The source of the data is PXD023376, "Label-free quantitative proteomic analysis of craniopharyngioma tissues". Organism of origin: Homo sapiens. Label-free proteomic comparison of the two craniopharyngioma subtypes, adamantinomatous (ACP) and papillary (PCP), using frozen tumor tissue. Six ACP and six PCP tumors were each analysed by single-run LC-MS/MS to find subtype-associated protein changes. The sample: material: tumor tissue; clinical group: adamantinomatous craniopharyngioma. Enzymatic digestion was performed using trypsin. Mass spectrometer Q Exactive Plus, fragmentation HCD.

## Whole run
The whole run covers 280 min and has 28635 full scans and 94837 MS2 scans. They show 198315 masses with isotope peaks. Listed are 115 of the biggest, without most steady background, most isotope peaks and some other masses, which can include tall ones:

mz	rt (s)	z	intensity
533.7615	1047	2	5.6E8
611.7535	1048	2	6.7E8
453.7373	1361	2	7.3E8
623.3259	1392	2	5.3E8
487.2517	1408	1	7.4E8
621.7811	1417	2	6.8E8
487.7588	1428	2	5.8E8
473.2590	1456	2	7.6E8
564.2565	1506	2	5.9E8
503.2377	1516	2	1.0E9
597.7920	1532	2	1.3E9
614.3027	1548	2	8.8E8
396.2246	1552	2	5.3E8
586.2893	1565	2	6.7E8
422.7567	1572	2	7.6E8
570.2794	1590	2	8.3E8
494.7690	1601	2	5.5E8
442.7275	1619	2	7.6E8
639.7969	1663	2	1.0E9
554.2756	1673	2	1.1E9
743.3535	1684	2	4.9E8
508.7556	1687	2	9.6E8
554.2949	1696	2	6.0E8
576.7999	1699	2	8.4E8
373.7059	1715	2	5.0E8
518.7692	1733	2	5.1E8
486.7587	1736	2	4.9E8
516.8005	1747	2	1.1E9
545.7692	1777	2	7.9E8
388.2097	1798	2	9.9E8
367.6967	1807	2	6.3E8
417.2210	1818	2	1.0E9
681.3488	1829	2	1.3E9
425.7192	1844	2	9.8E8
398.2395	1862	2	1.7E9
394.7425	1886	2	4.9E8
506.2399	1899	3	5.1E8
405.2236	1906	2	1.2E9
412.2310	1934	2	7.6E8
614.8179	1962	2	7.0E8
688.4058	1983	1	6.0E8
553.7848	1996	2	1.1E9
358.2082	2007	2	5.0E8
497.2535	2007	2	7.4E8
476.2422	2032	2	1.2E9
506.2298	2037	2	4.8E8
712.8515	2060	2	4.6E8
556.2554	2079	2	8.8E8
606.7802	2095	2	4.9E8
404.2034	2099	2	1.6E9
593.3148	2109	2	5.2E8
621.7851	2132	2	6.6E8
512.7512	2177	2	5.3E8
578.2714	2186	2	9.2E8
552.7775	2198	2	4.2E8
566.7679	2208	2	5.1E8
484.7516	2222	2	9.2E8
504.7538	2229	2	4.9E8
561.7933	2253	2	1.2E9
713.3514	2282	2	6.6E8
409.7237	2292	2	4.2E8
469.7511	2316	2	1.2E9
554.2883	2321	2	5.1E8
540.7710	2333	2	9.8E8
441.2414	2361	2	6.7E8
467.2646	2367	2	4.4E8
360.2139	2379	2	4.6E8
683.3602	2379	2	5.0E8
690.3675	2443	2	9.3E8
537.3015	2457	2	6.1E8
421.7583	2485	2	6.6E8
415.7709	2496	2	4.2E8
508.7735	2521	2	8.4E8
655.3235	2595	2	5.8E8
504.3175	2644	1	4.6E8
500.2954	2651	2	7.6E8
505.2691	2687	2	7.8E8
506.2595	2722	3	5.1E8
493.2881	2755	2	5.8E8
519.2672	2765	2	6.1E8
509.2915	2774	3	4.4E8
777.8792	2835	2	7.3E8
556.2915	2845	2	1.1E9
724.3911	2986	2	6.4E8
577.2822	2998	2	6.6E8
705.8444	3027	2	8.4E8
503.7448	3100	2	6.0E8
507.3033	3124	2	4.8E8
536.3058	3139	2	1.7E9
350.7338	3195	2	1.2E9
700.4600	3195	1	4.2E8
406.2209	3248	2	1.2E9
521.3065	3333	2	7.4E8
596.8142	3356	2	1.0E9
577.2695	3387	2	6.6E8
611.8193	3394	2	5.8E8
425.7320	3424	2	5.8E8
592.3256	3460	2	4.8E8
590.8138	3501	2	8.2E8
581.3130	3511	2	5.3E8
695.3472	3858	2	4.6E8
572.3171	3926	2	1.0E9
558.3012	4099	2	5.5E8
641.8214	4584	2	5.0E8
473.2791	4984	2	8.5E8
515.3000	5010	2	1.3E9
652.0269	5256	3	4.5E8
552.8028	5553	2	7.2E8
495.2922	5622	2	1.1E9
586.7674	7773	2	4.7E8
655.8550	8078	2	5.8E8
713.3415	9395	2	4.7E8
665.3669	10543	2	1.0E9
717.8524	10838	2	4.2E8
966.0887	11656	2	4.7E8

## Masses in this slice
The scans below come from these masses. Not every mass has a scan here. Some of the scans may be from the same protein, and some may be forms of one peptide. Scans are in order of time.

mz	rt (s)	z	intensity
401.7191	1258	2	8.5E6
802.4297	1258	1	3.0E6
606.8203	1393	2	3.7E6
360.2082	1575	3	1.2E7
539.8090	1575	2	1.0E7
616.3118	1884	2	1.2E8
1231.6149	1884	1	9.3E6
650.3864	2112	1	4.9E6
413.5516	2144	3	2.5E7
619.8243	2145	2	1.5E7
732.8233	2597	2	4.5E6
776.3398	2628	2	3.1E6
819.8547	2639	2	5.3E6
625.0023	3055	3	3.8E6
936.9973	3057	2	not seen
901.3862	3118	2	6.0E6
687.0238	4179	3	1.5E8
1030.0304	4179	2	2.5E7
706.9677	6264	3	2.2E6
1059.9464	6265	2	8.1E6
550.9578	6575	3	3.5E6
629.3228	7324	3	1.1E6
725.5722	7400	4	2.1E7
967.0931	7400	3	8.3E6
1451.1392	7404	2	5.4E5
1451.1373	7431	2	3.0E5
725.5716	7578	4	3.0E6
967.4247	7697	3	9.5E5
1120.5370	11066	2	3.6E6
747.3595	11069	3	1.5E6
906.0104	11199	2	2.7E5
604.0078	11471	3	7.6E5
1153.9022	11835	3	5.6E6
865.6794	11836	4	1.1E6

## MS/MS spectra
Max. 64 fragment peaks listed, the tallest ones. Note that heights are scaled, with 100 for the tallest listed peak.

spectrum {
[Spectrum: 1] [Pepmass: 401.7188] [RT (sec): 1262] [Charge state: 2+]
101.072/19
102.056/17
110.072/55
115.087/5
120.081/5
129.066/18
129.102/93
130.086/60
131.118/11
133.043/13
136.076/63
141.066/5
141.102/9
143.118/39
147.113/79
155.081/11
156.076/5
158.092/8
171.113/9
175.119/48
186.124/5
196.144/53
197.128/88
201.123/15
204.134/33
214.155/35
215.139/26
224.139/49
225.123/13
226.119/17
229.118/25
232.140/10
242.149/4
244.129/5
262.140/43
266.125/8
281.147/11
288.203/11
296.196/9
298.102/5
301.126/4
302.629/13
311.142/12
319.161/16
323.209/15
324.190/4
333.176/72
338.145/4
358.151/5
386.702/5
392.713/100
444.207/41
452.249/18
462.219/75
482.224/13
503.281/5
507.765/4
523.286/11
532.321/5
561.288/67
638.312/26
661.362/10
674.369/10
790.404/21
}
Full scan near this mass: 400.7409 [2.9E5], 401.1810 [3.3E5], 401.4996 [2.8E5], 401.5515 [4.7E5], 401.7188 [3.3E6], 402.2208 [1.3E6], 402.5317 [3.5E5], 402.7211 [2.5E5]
First choice: QLVEADK
P(correct): 99%
Source protein: Keratin, type I cuticular Ha8 (KRT38, O76015) (or a close relative)
Fragment annotation:
147.11 → y1
262.14 → y2
333.18 → y3
462.22 → y4
561.29 → y5
281.15 → y5++
674.37 → y6
242.15 → b2
129.10 → y1-H2O
130.09 → y1-NH3
244.13 → y2-H2O
444.21 → y4-H2O
224.14 → b2-H2O
225.12 → b2-NH3
323.21 → b3-H2O
324.19 → b3-NH3
452.25 → b4-H2O
523.29 → b5-H2O
638.31 → b6-H2O
101.07 → a1
214.16 → a2
392.71 → precursor-H2O++
201.12 → int VE-CO
229.12 → int VE
102.06 → imm. E

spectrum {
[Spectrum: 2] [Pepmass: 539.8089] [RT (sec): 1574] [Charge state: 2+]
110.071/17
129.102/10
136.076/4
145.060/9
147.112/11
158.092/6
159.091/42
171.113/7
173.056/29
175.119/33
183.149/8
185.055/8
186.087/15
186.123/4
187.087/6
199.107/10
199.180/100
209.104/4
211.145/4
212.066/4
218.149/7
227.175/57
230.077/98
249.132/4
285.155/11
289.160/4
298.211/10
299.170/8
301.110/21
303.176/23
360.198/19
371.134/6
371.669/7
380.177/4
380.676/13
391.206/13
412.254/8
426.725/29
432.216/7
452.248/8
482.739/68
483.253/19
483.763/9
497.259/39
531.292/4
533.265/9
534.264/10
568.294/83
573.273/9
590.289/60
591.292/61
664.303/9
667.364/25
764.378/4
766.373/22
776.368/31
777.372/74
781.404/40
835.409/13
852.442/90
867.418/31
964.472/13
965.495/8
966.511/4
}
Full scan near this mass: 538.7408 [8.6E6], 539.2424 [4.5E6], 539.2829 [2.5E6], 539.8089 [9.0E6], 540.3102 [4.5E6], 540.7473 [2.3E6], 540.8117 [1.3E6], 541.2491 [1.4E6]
First choice: LLANVAHANR
P(correct): 99%
Source protein: Keratin, type I cuticular Ha8 (KRT38, O76015) (or a close relative)
Fragment annotation:
175.12 → y1
289.16 → y2
360.20 → y3
497.26 → y4
568.29 → y5
667.36 → y6
781.40 → y7
391.21 → y7++
852.44 → y8
426.73 → y8++
227.18 → b2
298.21 → b3
412.25 → b4
158.09 → y1-NH3
764.38 → y7-NH3
835.41 → y8-NH3
199.18 → a2
531.29 → precursor-NH3++
171.11 → int VA
186.09 → int AN
209.10 → int AH
285.16 → int ANV
299.17 → int LAN
110.07 → imm. H

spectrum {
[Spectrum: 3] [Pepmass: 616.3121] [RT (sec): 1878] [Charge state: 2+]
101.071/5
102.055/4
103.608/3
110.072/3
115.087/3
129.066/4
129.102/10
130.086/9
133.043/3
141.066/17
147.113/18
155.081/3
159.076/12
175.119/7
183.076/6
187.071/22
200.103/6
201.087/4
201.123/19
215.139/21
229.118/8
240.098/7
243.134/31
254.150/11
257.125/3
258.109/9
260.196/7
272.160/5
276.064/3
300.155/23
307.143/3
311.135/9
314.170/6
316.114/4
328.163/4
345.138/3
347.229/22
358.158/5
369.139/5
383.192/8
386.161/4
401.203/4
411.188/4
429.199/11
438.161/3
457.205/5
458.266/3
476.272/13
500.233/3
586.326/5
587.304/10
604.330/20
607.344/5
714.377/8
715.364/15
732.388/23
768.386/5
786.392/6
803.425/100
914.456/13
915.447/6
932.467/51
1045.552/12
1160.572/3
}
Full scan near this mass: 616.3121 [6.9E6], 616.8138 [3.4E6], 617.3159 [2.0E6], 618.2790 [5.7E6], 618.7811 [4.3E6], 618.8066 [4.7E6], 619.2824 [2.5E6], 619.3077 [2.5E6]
First choice: ADLEAQQESLK
P(correct): 99%
Source protein: Keratin, type I cuticular Ha8 (KRT38, O76015) (or a close relative)
Fragment annotation:
147.11 → y1
260.20 → y2
347.23 → y3
476.27 → y4
604.33 → y5
732.39 → y6
803.43 → y7
932.47 → y8
1045.55 → y9
1160.57 → y10
187.07 → b2
300.16 → b3
429.20 → b4
500.23 → b5
129.10 → y1-H2O
130.09 → y1-NH3
587.30 → y5-NH3
714.38 → y6-H2O
715.36 → y6-NH3
786.39 → y7-NH3
914.46 → y8-H2O
915.45 → y8-NH3
411.19 → b4-H2O
159.08 → a2
272.16 → a3
401.20 → a4
183.08 → int EA-H2O
200.10 → int AQ
201.09 → int EA
201.12 → int SL
215.14 → int LE-CO
229.12 → int DL
240.10 → int QE-H2O
243.13 → int LE
257.13 → int QQ
258.11 → int QE
314.17 → int LEA
328.16 → int AQQ
345.14 → int QES
358.16 → int DLE
457.21 → int EAQQ
101.07 → imm. Q
102.06 → imm. E

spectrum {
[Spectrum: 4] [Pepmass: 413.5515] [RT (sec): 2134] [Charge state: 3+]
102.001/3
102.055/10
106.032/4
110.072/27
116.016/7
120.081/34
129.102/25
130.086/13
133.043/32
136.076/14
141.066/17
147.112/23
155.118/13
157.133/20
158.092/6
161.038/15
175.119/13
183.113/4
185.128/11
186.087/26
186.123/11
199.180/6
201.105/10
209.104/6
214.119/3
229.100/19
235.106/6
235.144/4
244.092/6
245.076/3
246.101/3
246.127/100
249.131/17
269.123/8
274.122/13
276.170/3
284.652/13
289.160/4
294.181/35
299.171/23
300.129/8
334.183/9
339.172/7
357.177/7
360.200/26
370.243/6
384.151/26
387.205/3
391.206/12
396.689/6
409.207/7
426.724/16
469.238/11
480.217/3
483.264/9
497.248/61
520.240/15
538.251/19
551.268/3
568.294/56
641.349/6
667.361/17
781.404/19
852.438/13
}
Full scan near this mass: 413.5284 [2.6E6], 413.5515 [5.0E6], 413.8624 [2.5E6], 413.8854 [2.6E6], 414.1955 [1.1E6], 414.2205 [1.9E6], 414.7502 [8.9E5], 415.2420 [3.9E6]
Relative to scan 2, this peptide measures about 160.03 Da heavier. Shared peaks include that scan's y2, y3, y5, y6, y7, y7++, y8 and y8++. Shifted by that mass: scan 2's b2 to 387.21 (b3 here).
First choice: C[Carbamidomethyl]LLANVAHANR
P(correct): 99%
Source protein: Keratin, type I cuticular Ha8 (KRT38, O76015) (or a close relative)
Fragment annotation:
175.12 → y1
289.16 → y2
360.20 → y3
249.13 → y4++
568.29 → y5
284.65 → y5++
667.36 → y6
334.18 → y6++
781.40 → y7
391.21 → y7++
852.44 → y8
426.72 → y8++
483.26 → y9++
274.12 → b2
387.21 → b3
158.09 → y1-NH3
551.27 → y5-NH3
133.04 → a1
246.13 → a2
157.13 → int LA-CO
185.13 → int LA
186.09 → int AN
186.12 → int NV-CO
209.10 → int AH
214.12 → int NV
299.17 → int LAN
110.07 → imm. H

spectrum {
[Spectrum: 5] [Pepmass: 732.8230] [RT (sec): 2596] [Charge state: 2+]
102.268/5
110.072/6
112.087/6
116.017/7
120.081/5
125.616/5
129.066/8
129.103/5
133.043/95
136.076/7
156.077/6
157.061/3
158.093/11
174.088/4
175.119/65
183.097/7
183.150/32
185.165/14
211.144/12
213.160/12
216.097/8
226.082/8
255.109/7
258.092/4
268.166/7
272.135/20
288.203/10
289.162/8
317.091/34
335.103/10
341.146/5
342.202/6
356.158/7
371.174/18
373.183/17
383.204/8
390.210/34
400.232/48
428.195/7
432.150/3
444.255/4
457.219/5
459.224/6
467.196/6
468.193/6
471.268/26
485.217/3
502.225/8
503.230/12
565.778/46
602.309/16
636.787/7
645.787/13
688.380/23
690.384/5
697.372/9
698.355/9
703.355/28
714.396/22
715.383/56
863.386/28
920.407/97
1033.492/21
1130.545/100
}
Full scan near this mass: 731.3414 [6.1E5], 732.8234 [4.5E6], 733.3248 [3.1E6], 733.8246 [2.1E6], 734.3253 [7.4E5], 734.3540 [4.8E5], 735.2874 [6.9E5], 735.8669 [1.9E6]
First choice: SSC[Carbamidomethyl]PLGC[Carbamidomethyl]TMAPGAR
P(correct): 99%
Source protein: Keratin, type I cuticular Ha8 (KRT38, O76015) (or a close relative)
Fragment annotation:
175.12 → y1
400.23 → y4
471.27 → y5
602.31 → y6
703.36 → y7
863.39 → y8
920.41 → y9
1033.49 → y10
1130.55 → y11
565.78 → y11++
645.79 → y12++
335.10 → b3
432.15 → b4
158.09 → y1-NH3
383.20 → y4-NH3
636.79 → y12-H2O++
157.06 → b2-H2O
317.09 → b3-H2O
129.07 → int GA
183.15 → int PL-CO
211.14 → int PL
258.09 → int C[Carbamidomethyl]P
268.17 → int PLG
371.17 → int C[Carbamidomethyl]PL
428.20 → int C[Carbamidomethyl]PLG
112.09 → imm. R-NH3
133.04 → imm. C(cam)

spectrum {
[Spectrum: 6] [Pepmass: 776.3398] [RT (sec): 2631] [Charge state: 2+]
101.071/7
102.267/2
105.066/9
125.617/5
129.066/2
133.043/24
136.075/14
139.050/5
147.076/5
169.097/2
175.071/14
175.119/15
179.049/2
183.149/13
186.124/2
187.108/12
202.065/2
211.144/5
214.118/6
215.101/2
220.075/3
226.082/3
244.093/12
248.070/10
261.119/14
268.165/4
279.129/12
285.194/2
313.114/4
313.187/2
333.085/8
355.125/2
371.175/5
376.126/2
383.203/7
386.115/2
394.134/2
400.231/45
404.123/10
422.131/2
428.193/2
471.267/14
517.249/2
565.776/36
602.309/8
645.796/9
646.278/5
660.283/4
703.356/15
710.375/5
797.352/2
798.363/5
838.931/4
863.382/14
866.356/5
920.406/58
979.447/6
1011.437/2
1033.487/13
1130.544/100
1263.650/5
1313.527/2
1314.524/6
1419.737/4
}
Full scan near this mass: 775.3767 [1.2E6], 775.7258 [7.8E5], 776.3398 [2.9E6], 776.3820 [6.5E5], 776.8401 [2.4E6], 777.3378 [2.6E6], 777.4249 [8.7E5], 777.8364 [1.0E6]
Compared with scan 5, the neutral mass is about 87.03 Da heavier. Shared peaks include that scan's y6, y7, y8, y9, y10, y11, y11++ and y12++. Shifted by that mass: scan 5's b3 to 422.13 (b4 here).
First choice: SSSC[Carbamidomethyl]PLGC[Carbamidomethyl]TMAPGAR
P(correct): 99%
Source protein: Keratin, type I cuticular Ha8 (KRT38, O76015) (or a close relative)
Fragment annotation:
175.12 → y1
400.23 → y4
471.27 → y5
602.31 → y6
703.36 → y7
863.38 → y8
920.41 → y9
1033.49 → y10
517.25 → y10++
1130.54 → y11
565.78 → y11++
645.80 → y12++
175.07 → b2
422.13 → b4
383.20 → y4-NH3
244.09 → b3-H2O
404.12 → b4-H2O
147.08 → a2
101.07 → int GA-CO
129.07 → int GA
169.10 → int AP
183.15 → int PL-CO
211.14 → int PL
220.08 → int SC[Carbamidomethyl]-CO
248.07 → int SC[Carbamidomethyl]
268.17 → int PLG
371.18 → int C[Carbamidomethyl]PL
428.19 → int C[Carbamidomethyl]PLG
660.28 → int PLGC[Carbamidomethyl]TM
133.04 → imm. C(cam)

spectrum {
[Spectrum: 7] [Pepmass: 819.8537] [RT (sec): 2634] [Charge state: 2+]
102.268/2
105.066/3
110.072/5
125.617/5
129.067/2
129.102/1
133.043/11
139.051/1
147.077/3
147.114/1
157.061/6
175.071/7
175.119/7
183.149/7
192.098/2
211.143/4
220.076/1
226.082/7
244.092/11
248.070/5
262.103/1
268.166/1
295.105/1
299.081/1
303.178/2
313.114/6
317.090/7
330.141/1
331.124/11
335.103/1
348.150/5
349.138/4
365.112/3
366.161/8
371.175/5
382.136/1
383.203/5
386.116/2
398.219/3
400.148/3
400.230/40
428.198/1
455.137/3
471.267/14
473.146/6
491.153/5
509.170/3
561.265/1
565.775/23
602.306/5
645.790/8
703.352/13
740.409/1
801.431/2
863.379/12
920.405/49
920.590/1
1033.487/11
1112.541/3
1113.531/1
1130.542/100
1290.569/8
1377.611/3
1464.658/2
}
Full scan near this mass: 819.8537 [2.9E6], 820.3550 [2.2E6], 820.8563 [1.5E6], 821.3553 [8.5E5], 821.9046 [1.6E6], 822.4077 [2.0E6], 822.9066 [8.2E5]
Relative to scan 6, the neutral mass is about 87.03 Da heavier. Shared peaks include scan 6's y6, y7, y8, y9, y10, y11, y11++ and y12++. Shifted by that mass: that scan's b4 to 509.17 (b5 here).
First choice: SSSSC[Carbamidomethyl]PLGC[Carbamidomethyl]TMAPGAR
P(correct): 99%
Source protein: Keratin, type I cuticular Ha8 (KRT38, O76015) (or a close relative)
Fragment annotation:
175.12 → y1
303.18 → y3
400.23 → y4
471.27 → y5
602.31 → y6
703.35 → y7
863.38 → y8
920.41 → y9
1033.49 → y10
1130.54 → y11
565.78 → y11++
1290.57 → y12
645.79 → y12++
1377.61 → y13
175.07 → b2
262.10 → b3
349.14 → b4
509.17 → b5
383.20 → y4-NH3
1112.54 → y11-H2O
1113.53 → y11-NH3
157.06 → b2-H2O
244.09 → b3-H2O
331.12 → b4-H2O
491.15 → b5-H2O
147.08 → a2
129.07 → int GA
183.15 → int PL-CO
211.14 → int PL
220.08 → int SC[Carbamidomethyl]-CO
248.07 → int SC[Carbamidomethyl]
268.17 → int PLG
317.09 → int SSC[Carbamidomethyl]-H2O
335.10 → int SSC[Carbamidomethyl]
371.18 → int C[Carbamidomethyl]PL
428.20 → int C[Carbamidomethyl]PLG
133.04 → imm. C(cam)

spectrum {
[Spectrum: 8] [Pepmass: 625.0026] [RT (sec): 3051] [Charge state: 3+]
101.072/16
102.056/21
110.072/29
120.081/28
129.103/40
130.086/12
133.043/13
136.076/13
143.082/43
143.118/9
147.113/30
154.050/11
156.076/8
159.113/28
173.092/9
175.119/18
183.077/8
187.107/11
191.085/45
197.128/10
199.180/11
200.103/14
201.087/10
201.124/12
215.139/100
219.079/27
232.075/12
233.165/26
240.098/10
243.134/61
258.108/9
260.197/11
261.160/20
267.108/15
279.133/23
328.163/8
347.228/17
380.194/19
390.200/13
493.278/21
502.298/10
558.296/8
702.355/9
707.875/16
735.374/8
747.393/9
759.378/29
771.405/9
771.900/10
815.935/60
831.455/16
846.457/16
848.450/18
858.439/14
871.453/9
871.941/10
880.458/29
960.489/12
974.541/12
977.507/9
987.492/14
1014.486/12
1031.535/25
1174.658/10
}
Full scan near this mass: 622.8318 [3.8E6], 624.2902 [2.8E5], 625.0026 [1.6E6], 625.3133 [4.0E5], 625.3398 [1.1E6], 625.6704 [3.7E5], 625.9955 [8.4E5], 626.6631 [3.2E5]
First choice: LEAQQESLKEEQLSLK
P(correct): 99%
Source protein: Keratin, type I cuticular Ha8 (KRT38, O76015) (or a close relative)
Fragment annotation:
147.11 → y1
260.20 → y2
347.23 → y3
846.46 → y7
1174.66 → y10
815.94 → y14++
880.46 → y15++
243.13 → b2
129.10 → y1-H2O
130.09 → y1-NH3
707.88 → y12-NH3++
771.41 → y13-H2O++
771.90 → y13-NH3++
871.45 → y15-H2O++
871.94 → y15-NH3++
215.14 → a2
328.16 → int AQQ
101.07 → imm. Q
102.06 → imm. E

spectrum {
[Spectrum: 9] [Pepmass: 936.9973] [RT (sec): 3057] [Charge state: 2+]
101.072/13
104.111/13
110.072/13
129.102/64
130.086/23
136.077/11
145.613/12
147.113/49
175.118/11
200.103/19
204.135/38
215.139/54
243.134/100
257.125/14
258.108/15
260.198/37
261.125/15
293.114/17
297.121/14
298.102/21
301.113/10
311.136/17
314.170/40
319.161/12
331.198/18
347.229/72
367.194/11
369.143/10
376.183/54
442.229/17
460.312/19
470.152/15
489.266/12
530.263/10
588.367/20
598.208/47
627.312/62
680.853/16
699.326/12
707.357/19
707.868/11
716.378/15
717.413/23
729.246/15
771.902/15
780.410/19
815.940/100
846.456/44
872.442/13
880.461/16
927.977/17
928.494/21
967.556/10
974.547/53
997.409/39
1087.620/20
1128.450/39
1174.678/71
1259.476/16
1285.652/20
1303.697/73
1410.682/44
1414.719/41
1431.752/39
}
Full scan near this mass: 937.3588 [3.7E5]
Same neutral mass as scan 8, at another charge and at about the same time. Shared peaks include that scan's b2, y1, y2, y3, y7, y10, y14++ and y15++.
First choice: LEAQQESLKEEQLSLK
P(correct): 99%
Source protein: Keratin, type I cuticular Ha8 (KRT38, O76015) (or a close relative)
Fragment annotation:
147.11 → y1
260.20 → y2
347.23 → y3
460.31 → y4
588.37 → y5
717.41 → y6
846.46 → y7
974.55 → y8
1087.62 → y9
1174.68 → y10
1303.70 → y11
1431.75 → y12
716.38 → y12++
780.41 → y13++
815.94 → y14++
880.46 → y15++
243.13 → b2
314.17 → b3
442.23 → b4
699.33 → b6
1285.65 → b11
707.36 → b12++
129.10 → y1-H2O
130.09 → y1-NH3
1414.72 → y12-NH3
707.87 → y12-NH3++
771.90 → y13-NH3++
215.14 → a2
927.98 → precursor-H2O++
928.49 → precursor-NH3++
200.10 → int AQ
257.13 → int QQ
258.11 → int QE
101.07 → imm. Q

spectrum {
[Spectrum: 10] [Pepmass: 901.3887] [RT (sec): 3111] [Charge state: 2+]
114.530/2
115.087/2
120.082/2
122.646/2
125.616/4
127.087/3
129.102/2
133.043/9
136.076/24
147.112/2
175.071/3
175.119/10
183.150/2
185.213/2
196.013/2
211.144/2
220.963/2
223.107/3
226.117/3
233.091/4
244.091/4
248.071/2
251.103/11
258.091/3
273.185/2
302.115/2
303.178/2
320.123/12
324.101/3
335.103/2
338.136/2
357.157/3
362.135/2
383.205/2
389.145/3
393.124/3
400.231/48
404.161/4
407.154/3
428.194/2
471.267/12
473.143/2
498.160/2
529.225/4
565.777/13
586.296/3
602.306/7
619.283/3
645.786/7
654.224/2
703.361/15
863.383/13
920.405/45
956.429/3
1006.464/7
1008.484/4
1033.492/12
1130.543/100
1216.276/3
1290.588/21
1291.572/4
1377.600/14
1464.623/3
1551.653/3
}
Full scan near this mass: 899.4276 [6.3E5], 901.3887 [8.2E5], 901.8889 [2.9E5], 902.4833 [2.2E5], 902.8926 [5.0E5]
Against scan 7, the neutral mass is about 163.07 Da heavier. The peaks in common include scan 7's y8, y9, y10, y11, y11++, y12, y12++ and y13. Shifted by that mass: that scan's b2 to 338.14 (b3 here).
First choice: YSSSSC[Carbamidomethyl]PLGC[Carbamidomethyl]TMAPGAR
P(correct): 99%
Source protein: Keratin, type I cuticular Ha8 (KRT38, O76015) (or a close relative)
Fragment annotation:
175.12 → y1
303.18 → y3
400.23 → y4
471.27 → y5
602.31 → y6
703.36 → y7
863.38 → y8
920.41 → y9
1033.49 → y10
1130.54 → y11
565.78 → y11++
1290.59 → y12
645.79 → y12++
1377.60 → y13
1464.62 → y14
1551.65 → y15
251.10 → b2
338.14 → b3
383.21 → y4-NH3
233.09 → b2-H2O
320.12 → b3-H2O
407.15 → b4-H2O
654.22 → b6-H2O
223.11 → a2
175.07 → int SS
183.15 → int PL-CO
211.14 → int PL
226.12 → int APG
248.07 → int SC[Carbamidomethyl]
258.09 → int C[Carbamidomethyl]P
335.10 → int SSC[Carbamidomethyl]
357.16 → int MAPG
393.12 → int C[Carbamidomethyl]TM
428.19 → int C[Carbamidomethyl]PLG
133.04 → imm. C(cam)
136.08 → imm. Y

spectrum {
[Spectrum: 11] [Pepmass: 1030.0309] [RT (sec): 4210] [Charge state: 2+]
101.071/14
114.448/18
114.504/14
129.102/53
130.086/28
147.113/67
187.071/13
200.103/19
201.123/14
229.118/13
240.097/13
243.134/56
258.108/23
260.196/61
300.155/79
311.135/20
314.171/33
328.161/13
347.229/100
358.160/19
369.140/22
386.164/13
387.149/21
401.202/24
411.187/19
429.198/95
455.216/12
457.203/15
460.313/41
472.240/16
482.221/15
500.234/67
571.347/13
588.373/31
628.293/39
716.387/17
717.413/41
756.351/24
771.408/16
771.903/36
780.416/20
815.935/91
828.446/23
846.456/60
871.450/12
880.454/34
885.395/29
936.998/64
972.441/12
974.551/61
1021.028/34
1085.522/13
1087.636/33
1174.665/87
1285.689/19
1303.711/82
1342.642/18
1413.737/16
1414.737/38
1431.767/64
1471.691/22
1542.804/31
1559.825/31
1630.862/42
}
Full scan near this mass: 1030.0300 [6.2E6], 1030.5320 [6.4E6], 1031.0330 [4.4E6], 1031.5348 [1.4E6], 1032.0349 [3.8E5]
Against scan 8, this peptide measures about 186.06 Da heavier. Shared peaks include that scan's y1, y2, y3, y7, y10, y14++ and y15++. Moved by the same mass: scan 8's b2 to 429.20 (b4 here).
First choice: ADLEAQQESLKEEQLSLK
P(correct): 99%
Source protein: Keratin, type I cuticular Ha8 (KRT38, O76015) (or a close relative)
Fragment annotation:
147.11 → y1
260.20 → y2
347.23 → y3
460.31 → y4
588.37 → y5
717.41 → y6
846.46 → y7
974.55 → y8
1087.64 → y9
1174.67 → y10
1303.71 → y11
1431.77 → y12
716.39 → y12++
1559.83 → y13
780.42 → y13++
1630.86 → y14
815.94 → y14++
880.45 → y15++
937.00 → y16++
187.07 → b2
300.16 → b3
429.20 → b4
500.23 → b5
628.29 → b6
756.35 → b7
885.40 → b8
1342.64 → b12
1471.69 → b13
129.10 → y1-H2O
130.09 → y1-NH3
571.35 → y5-NH3
828.45 → y7-H2O
1285.69 → y11-H2O
1414.74 → y12-NH3
1542.80 → y13-NH3
771.41 → y13-H2O++
771.90 → y13-NH3++
871.45 → y15-H2O++
411.19 → b4-H2O
482.22 → b5-H2O
401.20 → a4
472.24 → a5
1021.03 → precursor-H2O++
200.10 → int AQ
201.12 → int SL
229.12 → int DL
240.10 → int QE-H2O
243.13 → int LE
258.11 → int QE
314.17 → int LEA
328.16 → int AQQ
358.16 → int DLE
369.14 → int EEQ-H2O
386.16 → int QQE
387.15 → int EEQ
457.20 → int EAQQ
101.07 → imm. Q

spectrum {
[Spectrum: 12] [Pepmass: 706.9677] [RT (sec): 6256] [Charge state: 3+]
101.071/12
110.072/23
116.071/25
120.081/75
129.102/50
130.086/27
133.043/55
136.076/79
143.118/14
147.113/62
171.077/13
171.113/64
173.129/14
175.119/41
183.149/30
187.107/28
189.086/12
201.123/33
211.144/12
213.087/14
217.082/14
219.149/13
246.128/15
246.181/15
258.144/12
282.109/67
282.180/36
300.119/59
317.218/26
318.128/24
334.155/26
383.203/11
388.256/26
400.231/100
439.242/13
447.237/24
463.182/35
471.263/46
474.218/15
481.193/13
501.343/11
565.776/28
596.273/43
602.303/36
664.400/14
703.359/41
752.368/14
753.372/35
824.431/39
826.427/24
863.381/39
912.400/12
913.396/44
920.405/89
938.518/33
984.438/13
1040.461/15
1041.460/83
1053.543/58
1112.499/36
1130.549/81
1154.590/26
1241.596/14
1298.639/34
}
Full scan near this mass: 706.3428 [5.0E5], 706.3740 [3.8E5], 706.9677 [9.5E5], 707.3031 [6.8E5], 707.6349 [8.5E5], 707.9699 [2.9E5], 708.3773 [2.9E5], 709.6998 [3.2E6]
Compared with scan 10, the neutral mass is about 317.12 Da heavier. Shared peaks include that scan's y4, y5, y6, y7, y8, y9, y11 and y11++.
First choice: [Acetyl]-TSSYSSSSC[Carbamidomethyl]PLGC[Carbamidomethyl]TMAPGAR
P(correct): 99%
Source protein: Keratin, type I cuticular Ha8 (KRT38, O76015) (or a close relative)
Fragment annotation:
175.12 → y1
400.23 → y4
471.26 → y5
602.30 → y6
703.36 → y7
863.38 → y8
920.41 → y9
1130.55 → y11
565.78 → y11++
318.13 → b3
481.19 → b4
383.20 → y4-NH3
213.09 → b2-H2O
300.12 → b3-H2O
463.18 → b4-H2O
116.07 → a1
133.04 → imm. C(cam)
136.08 → imm. Y

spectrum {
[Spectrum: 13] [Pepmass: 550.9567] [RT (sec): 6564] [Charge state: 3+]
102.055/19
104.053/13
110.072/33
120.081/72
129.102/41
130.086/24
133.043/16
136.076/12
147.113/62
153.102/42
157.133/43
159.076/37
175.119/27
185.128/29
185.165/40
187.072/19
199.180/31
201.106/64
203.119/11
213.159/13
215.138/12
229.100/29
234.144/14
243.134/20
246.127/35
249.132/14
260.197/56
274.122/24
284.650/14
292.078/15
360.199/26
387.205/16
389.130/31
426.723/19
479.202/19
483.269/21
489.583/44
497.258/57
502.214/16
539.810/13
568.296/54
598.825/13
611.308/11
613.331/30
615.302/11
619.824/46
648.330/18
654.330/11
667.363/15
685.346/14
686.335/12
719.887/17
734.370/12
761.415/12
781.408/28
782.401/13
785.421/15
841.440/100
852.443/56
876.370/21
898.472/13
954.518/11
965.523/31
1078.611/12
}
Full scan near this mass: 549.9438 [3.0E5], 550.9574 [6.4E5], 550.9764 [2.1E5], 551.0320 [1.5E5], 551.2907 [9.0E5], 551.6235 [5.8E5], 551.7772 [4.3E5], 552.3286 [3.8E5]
Relative to scan 4, this peptide measures about 412.22 Da heavier. Shared peaks include that scan's y4++, y5, y5++, y6, y7, y8, y8++ and y9++. Shifted by that mass: that scan's b2 to 686.34 (b6 here).
First choice: IAPMC[Carbamidomethyl]LLANVAHANR
P(correct): 99%
Source protein: Keratin, type I cuticular Ha8 (KRT38, O76015) (or a close relative)
Fragment annotation:
175.12 → y1
360.20 → y3
497.26 → y4
249.13 → y4++
568.30 → y5
284.65 → y5++
667.36 → y6
781.41 → y7
852.44 → y8
426.72 → y8++
965.52 → y9
483.27 → y9++
1078.61 → y10
539.81 → y10++
619.82 → y11++
685.35 → y12++
489.58 → y13+++
185.13 → b2
686.34 → b6
611.31 → y11-NH3++
157.13 → a2
387.21 → int C[Carbamidomethyl]LL
389.13 → int PMC[Carbamidomethyl]
502.21 → int PMC[Carbamidomethyl]L
615.30 → int PMC[Carbamidomethyl]LL
104.05 → imm. M
110.07 → imm. H
133.04 → imm. C(cam)

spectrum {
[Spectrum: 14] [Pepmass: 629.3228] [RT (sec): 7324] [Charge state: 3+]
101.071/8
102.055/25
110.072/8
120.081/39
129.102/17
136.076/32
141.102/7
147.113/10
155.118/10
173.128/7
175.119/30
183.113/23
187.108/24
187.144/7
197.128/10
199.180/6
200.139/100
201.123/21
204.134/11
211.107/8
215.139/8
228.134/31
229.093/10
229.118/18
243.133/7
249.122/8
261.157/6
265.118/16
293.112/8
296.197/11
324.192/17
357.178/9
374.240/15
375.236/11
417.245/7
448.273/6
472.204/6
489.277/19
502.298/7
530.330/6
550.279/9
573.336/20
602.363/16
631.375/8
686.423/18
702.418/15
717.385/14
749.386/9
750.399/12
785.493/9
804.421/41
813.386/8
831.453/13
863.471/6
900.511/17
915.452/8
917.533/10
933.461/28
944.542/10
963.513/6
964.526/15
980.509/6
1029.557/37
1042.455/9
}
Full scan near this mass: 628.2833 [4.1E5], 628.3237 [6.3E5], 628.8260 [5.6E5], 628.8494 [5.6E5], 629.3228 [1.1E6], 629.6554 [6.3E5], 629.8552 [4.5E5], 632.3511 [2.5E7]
First choice: QLEQENAELEATLLER
P(correct): 90%
Source protein: Keratin, type I cuticular Ha8 (KRT38, O76015) (or a close relative)
Fragment annotation:
175.12 → y1
417.25 → y3
530.33 → y4
631.38 → y5
702.42 → y6
831.45 → y7
944.54 → y8
813.39 → b7
749.39 → y13-H2O++
101.07 → a1
102.06 → imm. E

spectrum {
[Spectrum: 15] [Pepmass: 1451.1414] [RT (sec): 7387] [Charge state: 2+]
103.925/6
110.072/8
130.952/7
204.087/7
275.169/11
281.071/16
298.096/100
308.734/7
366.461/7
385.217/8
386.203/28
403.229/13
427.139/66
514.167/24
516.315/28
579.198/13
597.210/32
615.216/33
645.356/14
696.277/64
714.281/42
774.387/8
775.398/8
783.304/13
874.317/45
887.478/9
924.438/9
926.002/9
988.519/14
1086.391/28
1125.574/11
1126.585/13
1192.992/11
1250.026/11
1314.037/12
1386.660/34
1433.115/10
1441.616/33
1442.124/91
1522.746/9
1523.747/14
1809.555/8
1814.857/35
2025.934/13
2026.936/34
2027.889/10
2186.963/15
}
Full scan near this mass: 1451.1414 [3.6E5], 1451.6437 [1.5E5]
First choice: C[Carbamidomethyl]HESTVC[Carbamidomethyl]PDYQSYFHTIEELQQK via the M+2 peak
P(correct): 55%
Lower-ranked matches: C[Carbamidomethyl]HESTVC[Carbamidomethyl]PDYQ[Deamidated]SYFHTIEELQQK via the M+1 peak, probability 40%
Source protein: Keratin, type I cuticular Ha8 (KRT38, O76015) (or a close relative)
Fragment annotation, taking the likeliest candidate:
275.17 → y2
403.23 → y3
516.32 → y4
645.36 → y5
774.39 → y6
887.48 → y7
988.52 → y8
1125.57 → y9
1522.75 → y12
2025.93 → y16
298.10 → b2
427.14 → b3
514.17 → b4
615.22 → b5
714.28 → b6
874.32 → b7
1086.39 → b9
385.22 → y3-H2O
386.20 → y3-NH3
597.21 → b5-H2O
696.28 → b6-H2O
1441.62 → precursor-NH3++
110.07 → imm. H
1126.59 → y9 M+1
1442.12 → precursor-NH3++ M+1
1523.75 → y12 M+1
2026.94 → y16 M+1

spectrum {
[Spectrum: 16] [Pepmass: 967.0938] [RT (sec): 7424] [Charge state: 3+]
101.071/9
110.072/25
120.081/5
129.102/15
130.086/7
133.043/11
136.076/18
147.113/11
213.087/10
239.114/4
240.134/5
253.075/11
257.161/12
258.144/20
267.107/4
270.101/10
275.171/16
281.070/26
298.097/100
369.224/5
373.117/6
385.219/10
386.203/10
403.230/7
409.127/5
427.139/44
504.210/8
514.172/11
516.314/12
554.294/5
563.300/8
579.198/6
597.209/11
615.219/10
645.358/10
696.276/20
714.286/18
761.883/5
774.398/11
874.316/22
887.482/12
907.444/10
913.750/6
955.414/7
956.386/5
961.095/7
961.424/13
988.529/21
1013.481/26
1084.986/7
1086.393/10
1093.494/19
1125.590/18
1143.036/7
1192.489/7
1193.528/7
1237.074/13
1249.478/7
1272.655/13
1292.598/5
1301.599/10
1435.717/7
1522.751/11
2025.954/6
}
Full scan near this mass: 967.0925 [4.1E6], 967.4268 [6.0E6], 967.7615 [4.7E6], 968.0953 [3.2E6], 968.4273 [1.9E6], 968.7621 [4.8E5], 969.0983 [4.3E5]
First choice: C[Carbamidomethyl]HESTVC[Carbamidomethyl]PDYQSYFHTIEELQQK
P(correct): 99%
Source protein: Keratin, type I cuticular Ha8 (KRT38, O76015) (or a close relative)
Fragment annotation:
147.11 → y1
275.17 → y2
403.23 → y3
516.31 → y4
645.36 → y5
774.40 → y6
887.48 → y7
988.53 → y8
1125.59 → y9
563.30 → y9++
1272.66 → y10
1435.72 → y11
1522.75 → y12
761.88 → y12++
907.44 → y14++
2025.95 → y16
1013.48 → y16++
1093.49 → y17++
1143.04 → y18++
1237.07 → y20++
1301.60 → y21++
913.75 → y22+++
298.10 → b2
427.14 → b3
514.17 → b4
615.22 → b5
714.29 → b6
874.32 → b7
1086.39 → b9
956.39 → b15++
1192.49 → b19++
129.10 → y1-H2O
130.09 → y1-NH3
257.16 → y2-H2O
258.14 → y2-NH3
385.22 → y3-H2O
386.20 → y3-NH3
554.29 → y9-H2O++
1084.99 → y17-NH3++
1292.60 → y21-H2O++
409.13 → b3-H2O
597.21 → b5-H2O
696.28 → b6-H2O
133.04 → a1
270.10 → a2
961.10 → precursor-H2O+++
961.42 → precursor-NH3+++
213.09 → int PD
239.11 → int HT
267.11 → int HE
373.12 → int C[Carbamidomethyl]PD
504.21 → int PDYQ
101.07 → imm. Q
110.07 → imm. H
120.08 → imm. F
136.08 → imm. Y

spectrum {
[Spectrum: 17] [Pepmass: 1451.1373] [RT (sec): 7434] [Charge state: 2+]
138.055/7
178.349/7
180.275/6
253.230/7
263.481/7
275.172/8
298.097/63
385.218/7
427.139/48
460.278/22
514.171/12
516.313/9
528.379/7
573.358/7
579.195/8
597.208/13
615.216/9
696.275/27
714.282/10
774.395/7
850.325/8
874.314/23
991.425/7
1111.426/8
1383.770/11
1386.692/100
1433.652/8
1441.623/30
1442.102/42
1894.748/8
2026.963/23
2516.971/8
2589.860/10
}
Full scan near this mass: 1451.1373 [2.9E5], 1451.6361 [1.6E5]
First choice: C[Carbamidomethyl]HESTVC[Carbamidomethyl]PDYQSYFHTIEELQQK via the M+2 peak
P(correct): 80%
Lower-ranked matches: C[Carbamidomethyl]HESTVC[Carbamidomethyl]PDYQ[Deamidated]SYFHTIEELQQK via the M+1 peak, probability 10%
Source protein: Keratin, type I cuticular Ha8 (KRT38, O76015) (or a close relative)
Fragment annotation, taking the likeliest candidate:
275.17 → y2
516.31 → y4
774.40 → y6
298.10 → b2
427.14 → b3
514.17 → b4
615.22 → b5
714.28 → b6
874.31 → b7
385.22 → y3-H2O
597.21 → b5-H2O
696.28 → b6-H2O
1894.75 → b15-NH3
1441.62 → precursor-NH3++

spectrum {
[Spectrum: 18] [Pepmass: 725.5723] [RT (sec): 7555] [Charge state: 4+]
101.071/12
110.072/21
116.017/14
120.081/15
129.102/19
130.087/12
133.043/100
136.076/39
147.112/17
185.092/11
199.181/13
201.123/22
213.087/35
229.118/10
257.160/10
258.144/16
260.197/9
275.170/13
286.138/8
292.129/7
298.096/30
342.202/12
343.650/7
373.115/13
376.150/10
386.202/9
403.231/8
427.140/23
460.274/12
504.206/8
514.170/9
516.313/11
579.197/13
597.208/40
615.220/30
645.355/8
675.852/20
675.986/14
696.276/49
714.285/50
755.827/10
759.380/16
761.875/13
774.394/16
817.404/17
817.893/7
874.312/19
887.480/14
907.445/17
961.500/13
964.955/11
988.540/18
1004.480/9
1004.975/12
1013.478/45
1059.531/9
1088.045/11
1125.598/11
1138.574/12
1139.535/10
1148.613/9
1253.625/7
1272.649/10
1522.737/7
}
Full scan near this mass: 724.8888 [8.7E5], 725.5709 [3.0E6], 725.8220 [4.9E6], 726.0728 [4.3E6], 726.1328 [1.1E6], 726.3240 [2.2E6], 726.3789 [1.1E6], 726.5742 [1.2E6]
The same neutral mass as scan 16, in a different charge state, but 2 min later. Shared peaks include that scan's y7, y8, y9, y10, y12, y12++, y14++ and y16++.
First choice: C[Carbamidomethyl]HESTVC[Carbamidomethyl]PDYQSYFHTIEELQQK
P(correct): 99%
Source protein: Keratin, type I cuticular Ha8 (KRT38, O76015) (or a close relative)
Fragment annotation:
147.11 → y1
275.17 → y2
403.23 → y3
516.31 → y4
645.36 → y5
774.39 → y6
887.48 → y7
988.54 → y8
1125.60 → y9
1272.65 → y10
1522.74 → y12
761.88 → y12++
907.45 → y14++
964.96 → y15++
1013.48 → y16++
675.99 → y16+++
298.10 → b2
427.14 → b3
514.17 → b4
615.22 → b5
714.29 → b6
874.31 → b7
129.10 → y1-H2O
130.09 → y1-NH3
257.16 → y2-H2O
258.14 → y2-NH3
386.20 → y3-NH3
817.40 → y13-NH3++
1004.48 → y16-H2O++
1004.98 → y16-NH3++
597.21 → b5-H2O
696.28 → b6-H2O
133.04 → a1
185.09 → int PD-CO
201.12 → int TV
213.09 → int PD
292.13 → int YQ
373.12 → int C[Carbamidomethyl]PD
376.15 → int PDY
504.21 → int PDYQ
101.07 → imm. Q
110.07 → imm. H
120.08 → imm. F
136.08 → imm. Y

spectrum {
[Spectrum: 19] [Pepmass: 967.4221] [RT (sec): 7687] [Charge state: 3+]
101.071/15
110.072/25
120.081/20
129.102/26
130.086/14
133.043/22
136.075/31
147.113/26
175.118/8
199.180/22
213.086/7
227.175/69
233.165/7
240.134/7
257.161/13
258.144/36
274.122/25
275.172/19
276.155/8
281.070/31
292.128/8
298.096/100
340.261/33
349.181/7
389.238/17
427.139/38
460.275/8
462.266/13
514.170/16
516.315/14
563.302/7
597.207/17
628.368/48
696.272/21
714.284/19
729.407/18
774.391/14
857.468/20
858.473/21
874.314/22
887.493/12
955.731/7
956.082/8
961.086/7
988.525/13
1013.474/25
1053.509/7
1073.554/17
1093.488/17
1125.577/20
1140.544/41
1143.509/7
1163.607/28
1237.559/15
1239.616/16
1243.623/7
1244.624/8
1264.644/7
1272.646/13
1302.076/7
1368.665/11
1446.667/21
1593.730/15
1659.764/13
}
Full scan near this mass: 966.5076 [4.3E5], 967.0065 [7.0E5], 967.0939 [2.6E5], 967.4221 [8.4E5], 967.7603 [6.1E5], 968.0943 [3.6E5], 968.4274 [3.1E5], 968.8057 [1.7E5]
Relative to scan 18, the neutral mass is about 0.98 Da heavier. Recurring here: that scan's y1, y2, y4, y6, y7, y8, y9 and y10.
First choice: C[Carbamidomethyl]HESTVC[Carbamidomethyl]PDYQ[Deamidated]SYFHTIEELQQK
P(correct): 70%
Lower-ranked matches: C[Carbamidomethyl]HESTVC[Carbamidomethyl]PDYQSYFHTIEELQQK via the M+1 peak, probability 25%
Source protein: Keratin, type I cuticular Ha8 (KRT38, O76015) (or a close relative)
Fragment annotation, taking the likeliest candidate:
147.11 → y1
275.17 → y2
516.32 → y4
774.39 → y6
887.49 → y7
988.53 → y8
1125.58 → y9
563.30 → y9++
1272.65 → y10
1143.51 → y18++
1237.56 → y20++
1302.08 → y21++
298.10 → b2
427.14 → b3
514.17 → b4
714.28 → b6
874.31 → b7
129.10 → y1-H2O
130.09 → y1-NH3
257.16 → y2-H2O
258.14 → y2-NH3
597.21 → b5-H2O
696.27 → b6-H2O
133.04 → a1
213.09 → int PD
101.07 → imm. Q
110.07 → imm. H
120.08 → imm. F
136.08 → imm. Y

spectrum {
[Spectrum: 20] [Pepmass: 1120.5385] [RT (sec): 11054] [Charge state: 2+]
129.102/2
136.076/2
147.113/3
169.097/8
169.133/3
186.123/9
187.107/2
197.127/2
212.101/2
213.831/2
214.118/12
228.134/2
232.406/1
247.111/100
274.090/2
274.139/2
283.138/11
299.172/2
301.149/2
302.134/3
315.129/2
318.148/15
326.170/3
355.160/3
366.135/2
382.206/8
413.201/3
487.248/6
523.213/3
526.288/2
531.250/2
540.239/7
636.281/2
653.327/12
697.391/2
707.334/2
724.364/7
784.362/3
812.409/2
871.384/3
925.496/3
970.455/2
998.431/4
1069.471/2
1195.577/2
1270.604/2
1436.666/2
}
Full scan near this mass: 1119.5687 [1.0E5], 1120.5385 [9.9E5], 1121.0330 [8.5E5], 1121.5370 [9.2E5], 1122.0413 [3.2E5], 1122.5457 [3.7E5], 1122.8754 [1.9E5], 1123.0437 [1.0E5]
First choice: NVSVSPIDIGC[Carbamidomethyl]QPGAEANIAPM
P(correct): 90%
Source protein: Keratin, type I cuticular Ha8 (KRT38, O76015) (or a close relative)
Fragment annotation:
247.11 → y2
318.15 → y3
970.46 → y10
214.12 → b2
301.15 → b3
487.25 → b5
697.39 → b7
812.41 → b8
925.50 → b9
1270.60 → b12
283.14 → b3-H2O
382.21 → b4-H2O
186.12 → a2
169.10 → int AP
187.11 → int VS
228.13 → int NI
274.14 → int SVS
299.17 → int ANI
315.13 → int EAN
326.17 → int PID
355.16 → int PGAE
413.20 → int SPID
540.24 → int PGAEAN

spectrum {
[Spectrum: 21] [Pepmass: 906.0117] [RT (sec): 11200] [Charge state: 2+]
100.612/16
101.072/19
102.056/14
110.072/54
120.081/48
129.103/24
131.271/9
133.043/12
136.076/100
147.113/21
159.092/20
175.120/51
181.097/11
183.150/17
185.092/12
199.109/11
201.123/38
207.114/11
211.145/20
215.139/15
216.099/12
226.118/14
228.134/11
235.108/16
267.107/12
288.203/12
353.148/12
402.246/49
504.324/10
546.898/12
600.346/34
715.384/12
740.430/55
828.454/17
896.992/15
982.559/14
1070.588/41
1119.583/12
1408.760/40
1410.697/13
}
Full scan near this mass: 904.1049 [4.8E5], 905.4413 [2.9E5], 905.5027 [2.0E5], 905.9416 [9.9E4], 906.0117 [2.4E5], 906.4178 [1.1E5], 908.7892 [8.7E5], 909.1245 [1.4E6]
First choice: LRIELDIEPTIDLNR via the M+1 peak
P(correct): 65%
Source protein: Keratin, type I cuticular Ha8 (KRT38, O76015) (or a close relative), if the peptide is right
Fragment annotation:
175.12 → y1
402.25 → y3
828.45 → y7
1070.59 → y9
740.43 → b6
982.56 → b8
1408.76 → b12
1410.70 → y12-NH3
896.99 → precursor-NH3++
102.06 → imm. E

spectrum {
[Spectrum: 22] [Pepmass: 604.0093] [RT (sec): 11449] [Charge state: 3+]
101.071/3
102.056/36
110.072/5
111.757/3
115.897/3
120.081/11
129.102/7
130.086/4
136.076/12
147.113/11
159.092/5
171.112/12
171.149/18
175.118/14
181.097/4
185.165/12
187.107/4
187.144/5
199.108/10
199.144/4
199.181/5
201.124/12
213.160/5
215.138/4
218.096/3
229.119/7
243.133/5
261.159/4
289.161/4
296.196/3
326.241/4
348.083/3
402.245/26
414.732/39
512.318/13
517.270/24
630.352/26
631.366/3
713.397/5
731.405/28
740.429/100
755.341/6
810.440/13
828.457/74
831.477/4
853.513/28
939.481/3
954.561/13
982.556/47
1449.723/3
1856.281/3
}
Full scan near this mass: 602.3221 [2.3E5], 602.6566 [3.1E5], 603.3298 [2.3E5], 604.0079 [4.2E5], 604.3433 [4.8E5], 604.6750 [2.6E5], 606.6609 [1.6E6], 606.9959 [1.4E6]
First choice: LRIELDIEPTIDLNR
P(correct): 99%
Source protein: Keratin, type I cuticular Ha8 (KRT38, O76015) (or a close relative)
Fragment annotation:
175.12 → y1
289.16 → y2
402.25 → y3
517.27 → y4
630.35 → y5
731.41 → y6
828.46 → y7
414.73 → y7++
512.32 → b4
740.43 → b6
853.51 → b7
982.56 → b8
713.40 → y6-H2O
810.44 → y7-H2O
939.48 → y8-H2O
954.56 → a8
171.11 → int PT-CO
181.10 → int PT-H2O
187.14 → int TI-CO
199.11 → int PT
201.12 → int LD-CO
215.14 → int TI
229.12 → int LD
243.13 → int IE
102.06 → imm. E

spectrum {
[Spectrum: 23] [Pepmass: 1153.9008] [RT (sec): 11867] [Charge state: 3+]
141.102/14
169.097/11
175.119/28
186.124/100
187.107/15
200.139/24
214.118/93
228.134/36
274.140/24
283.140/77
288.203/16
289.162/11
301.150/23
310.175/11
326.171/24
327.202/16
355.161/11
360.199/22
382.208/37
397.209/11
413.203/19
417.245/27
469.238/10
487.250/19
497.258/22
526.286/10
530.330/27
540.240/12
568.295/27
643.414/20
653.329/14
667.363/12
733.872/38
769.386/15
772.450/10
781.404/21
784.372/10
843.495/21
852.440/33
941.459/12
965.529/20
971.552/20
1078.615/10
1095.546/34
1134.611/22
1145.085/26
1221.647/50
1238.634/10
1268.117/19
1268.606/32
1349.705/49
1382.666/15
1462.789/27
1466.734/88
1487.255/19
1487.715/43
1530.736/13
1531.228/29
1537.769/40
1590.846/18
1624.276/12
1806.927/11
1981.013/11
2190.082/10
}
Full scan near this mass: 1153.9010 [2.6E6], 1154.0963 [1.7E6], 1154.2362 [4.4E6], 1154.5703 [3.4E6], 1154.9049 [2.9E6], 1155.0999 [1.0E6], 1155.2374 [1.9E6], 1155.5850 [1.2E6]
Relative to scan 20, this peptide measures about 1219.62 Da heavier. Shared peaks include scan 20's b2, b3 and b5. Moved by the same mass: scan 20's y2 to 1466.73 (y13 here), y3 to 1537.77 (y14 here), y10 to 2190.08 (y21 here).
First choice: NVSVSPIDIGC[Carbamidomethyl]QPGAEANIAPMC[Carbamidomethyl]LLANVAHANR
P(correct): 99%
Source protein: Keratin, type I cuticular Ha8 (KRT38, O76015) (or a close relative)
Fragment annotation:
175.12 → y1
289.16 → y2
360.20 → y3
497.26 → y4
568.30 → y5
667.36 → y6
781.40 → y7
852.44 → y8
965.53 → y9
1078.62 → y10
1238.63 → y11
1466.73 → y13
733.87 → y13++
1537.77 → y14
769.39 → y14++
2190.08 → y21
1095.55 → y21++
1268.12 → y24++
1530.74 → y29++
214.12 → b2
301.15 → b3
487.25 → b5
283.14 → b3-H2O
382.21 → b4-H2O
469.24 → b5-H2O
186.12 → a2
141.10 → int AP-CO
169.10 → int AP
187.11 → int VS
200.14 → int NI-CO
228.13 → int NI
274.14 → int SVS
326.17 → int PID
355.16 → int PGAE
413.20 → int SPID
540.24 → int PGAEAN
1531.23 → y29++ M+1

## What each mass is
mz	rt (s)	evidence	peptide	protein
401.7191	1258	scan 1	QLVEADK	KRT38 (or a close relative)
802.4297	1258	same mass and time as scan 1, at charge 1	QLVEADK	KRT38 (or a close relative)
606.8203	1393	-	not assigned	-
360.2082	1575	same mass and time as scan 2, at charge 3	LLANVAHANR	KRT38 (or a close relative)
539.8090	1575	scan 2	LLANVAHANR	KRT38 (or a close relative)
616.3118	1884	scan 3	ADLEAQQESLK	KRT38 (or a close relative)
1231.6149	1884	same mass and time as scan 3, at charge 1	ADLEAQQESLK	KRT38 (or a close relative)
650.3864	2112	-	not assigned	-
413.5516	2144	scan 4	C[Carbamidomethyl]LLANVAHANR	KRT38 (or a close relative)
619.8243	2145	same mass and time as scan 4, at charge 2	C[Carbamidomethyl]LLANVAHANR	KRT38 (or a close relative)
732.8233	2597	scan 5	SSC[Carbamidomethyl]PLGC[Carbamidomethyl]TMAPGAR	KRT38 (or a close relative)
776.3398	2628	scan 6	SSSC[Carbamidomethyl]PLGC[Carbamidomethyl]TMAPGAR	KRT38 (or a close relative)
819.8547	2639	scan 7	SSSSC[Carbamidomethyl]PLGC[Carbamidomethyl]TMAPGAR	KRT38 (or a close relative)
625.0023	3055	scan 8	LEAQQESLKEEQLSLK	KRT38 (or a close relative)
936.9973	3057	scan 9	LEAQQESLKEEQLSLK	KRT38 (or a close relative)
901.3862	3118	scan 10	YSSSSC[Carbamidomethyl]PLGC[Carbamidomethyl]TMAPGAR	KRT38 (or a close relative)
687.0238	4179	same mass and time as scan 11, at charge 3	ADLEAQQESLKEEQLSLK	KRT38 (or a close relative)
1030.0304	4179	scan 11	ADLEAQQESLKEEQLSLK	KRT38 (or a close relative)
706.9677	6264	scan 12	[Acetyl]-TSSYSSSSC[Carbamidomethyl]PLGC[Carbamidomethyl]TMAPGAR	KRT38 (or a close relative)
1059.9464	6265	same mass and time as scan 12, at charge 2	[Acetyl]-TSSYSSSSC[Carbamidomethyl]PLGC[Carbamidomethyl]TMAPGAR	KRT38 (or a close relative)
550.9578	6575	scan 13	IAPMC[Carbamidomethyl]LLANVAHANR	KRT38 (or a close relative)
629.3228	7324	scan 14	QLEQENAELEATLLER	KRT38 (or a close relative)
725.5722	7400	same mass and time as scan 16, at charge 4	C[Carbamidomethyl]HESTVC[Carbamidomethyl]PDYQSYFHTIEELQQK	KRT38 (or a close relative)
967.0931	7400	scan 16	C[Carbamidomethyl]HESTVC[Carbamidomethyl]PDYQSYFHTIEELQQK	KRT38 (or a close relative)
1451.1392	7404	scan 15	C[Carbamidomethyl]HESTVC[Carbamidomethyl]PDYQSYFHTIEELQQK via the M+2 peak (uncertain)	KRT38 (or a close relative)
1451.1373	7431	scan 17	C[Carbamidomethyl]HESTVC[Carbamidomethyl]PDYQSYFHTIEELQQK via the M+2 peak (uncertain)	KRT38 (or a close relative)
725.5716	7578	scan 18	C[Carbamidomethyl]HESTVC[Carbamidomethyl]PDYQSYFHTIEELQQK	KRT38 (or a close relative)
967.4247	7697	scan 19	C[Carbamidomethyl]HESTVC[Carbamidomethyl]PDYQ[Deamidated]SYFHTIEELQQK (uncertain)	KRT38 (or a close relative)
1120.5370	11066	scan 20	NVSVSPIDIGC[Carbamidomethyl]QPGAEANIAPM	KRT38 (or a close relative)
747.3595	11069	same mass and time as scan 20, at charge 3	NVSVSPIDIGC[Carbamidomethyl]QPGAEANIAPM	KRT38 (or a close relative)
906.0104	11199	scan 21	LRIELDIEPTIDLNR via the M+1 peak (uncertain)	KRT38 (or a close relative), if the peptide is right
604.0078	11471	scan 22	LRIELDIEPTIDLNR	KRT38 (or a close relative)
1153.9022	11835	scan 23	NVSVSPIDIGC[Carbamidomethyl]QPGAEANIAPMC[Carbamidomethyl]LLANVAHANR	KRT38 (or a close relative)
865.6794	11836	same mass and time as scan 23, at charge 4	NVSVSPIDIGC[Carbamidomethyl]QPGAEANIAPMC[Carbamidomethyl]LLANVAHANR	KRT38 (or a close relative)

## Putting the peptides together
- Scans 1, 2, 3, 4, 5, 6, 7, 8, 9, 10, 11, 12, 13, 14, 15, 16, 17, 18, 19, 20, 22 and 23: 17 peptides of Keratin, type I cuticular Ha8 (KRT38, O76015). These scans cover residues 2-54, 124-139, 142-164, 201-207, 222-239 and 257-271 of its 456 residues. 7 of the peptides could also come from a close relative. Scan 21 may belong here too.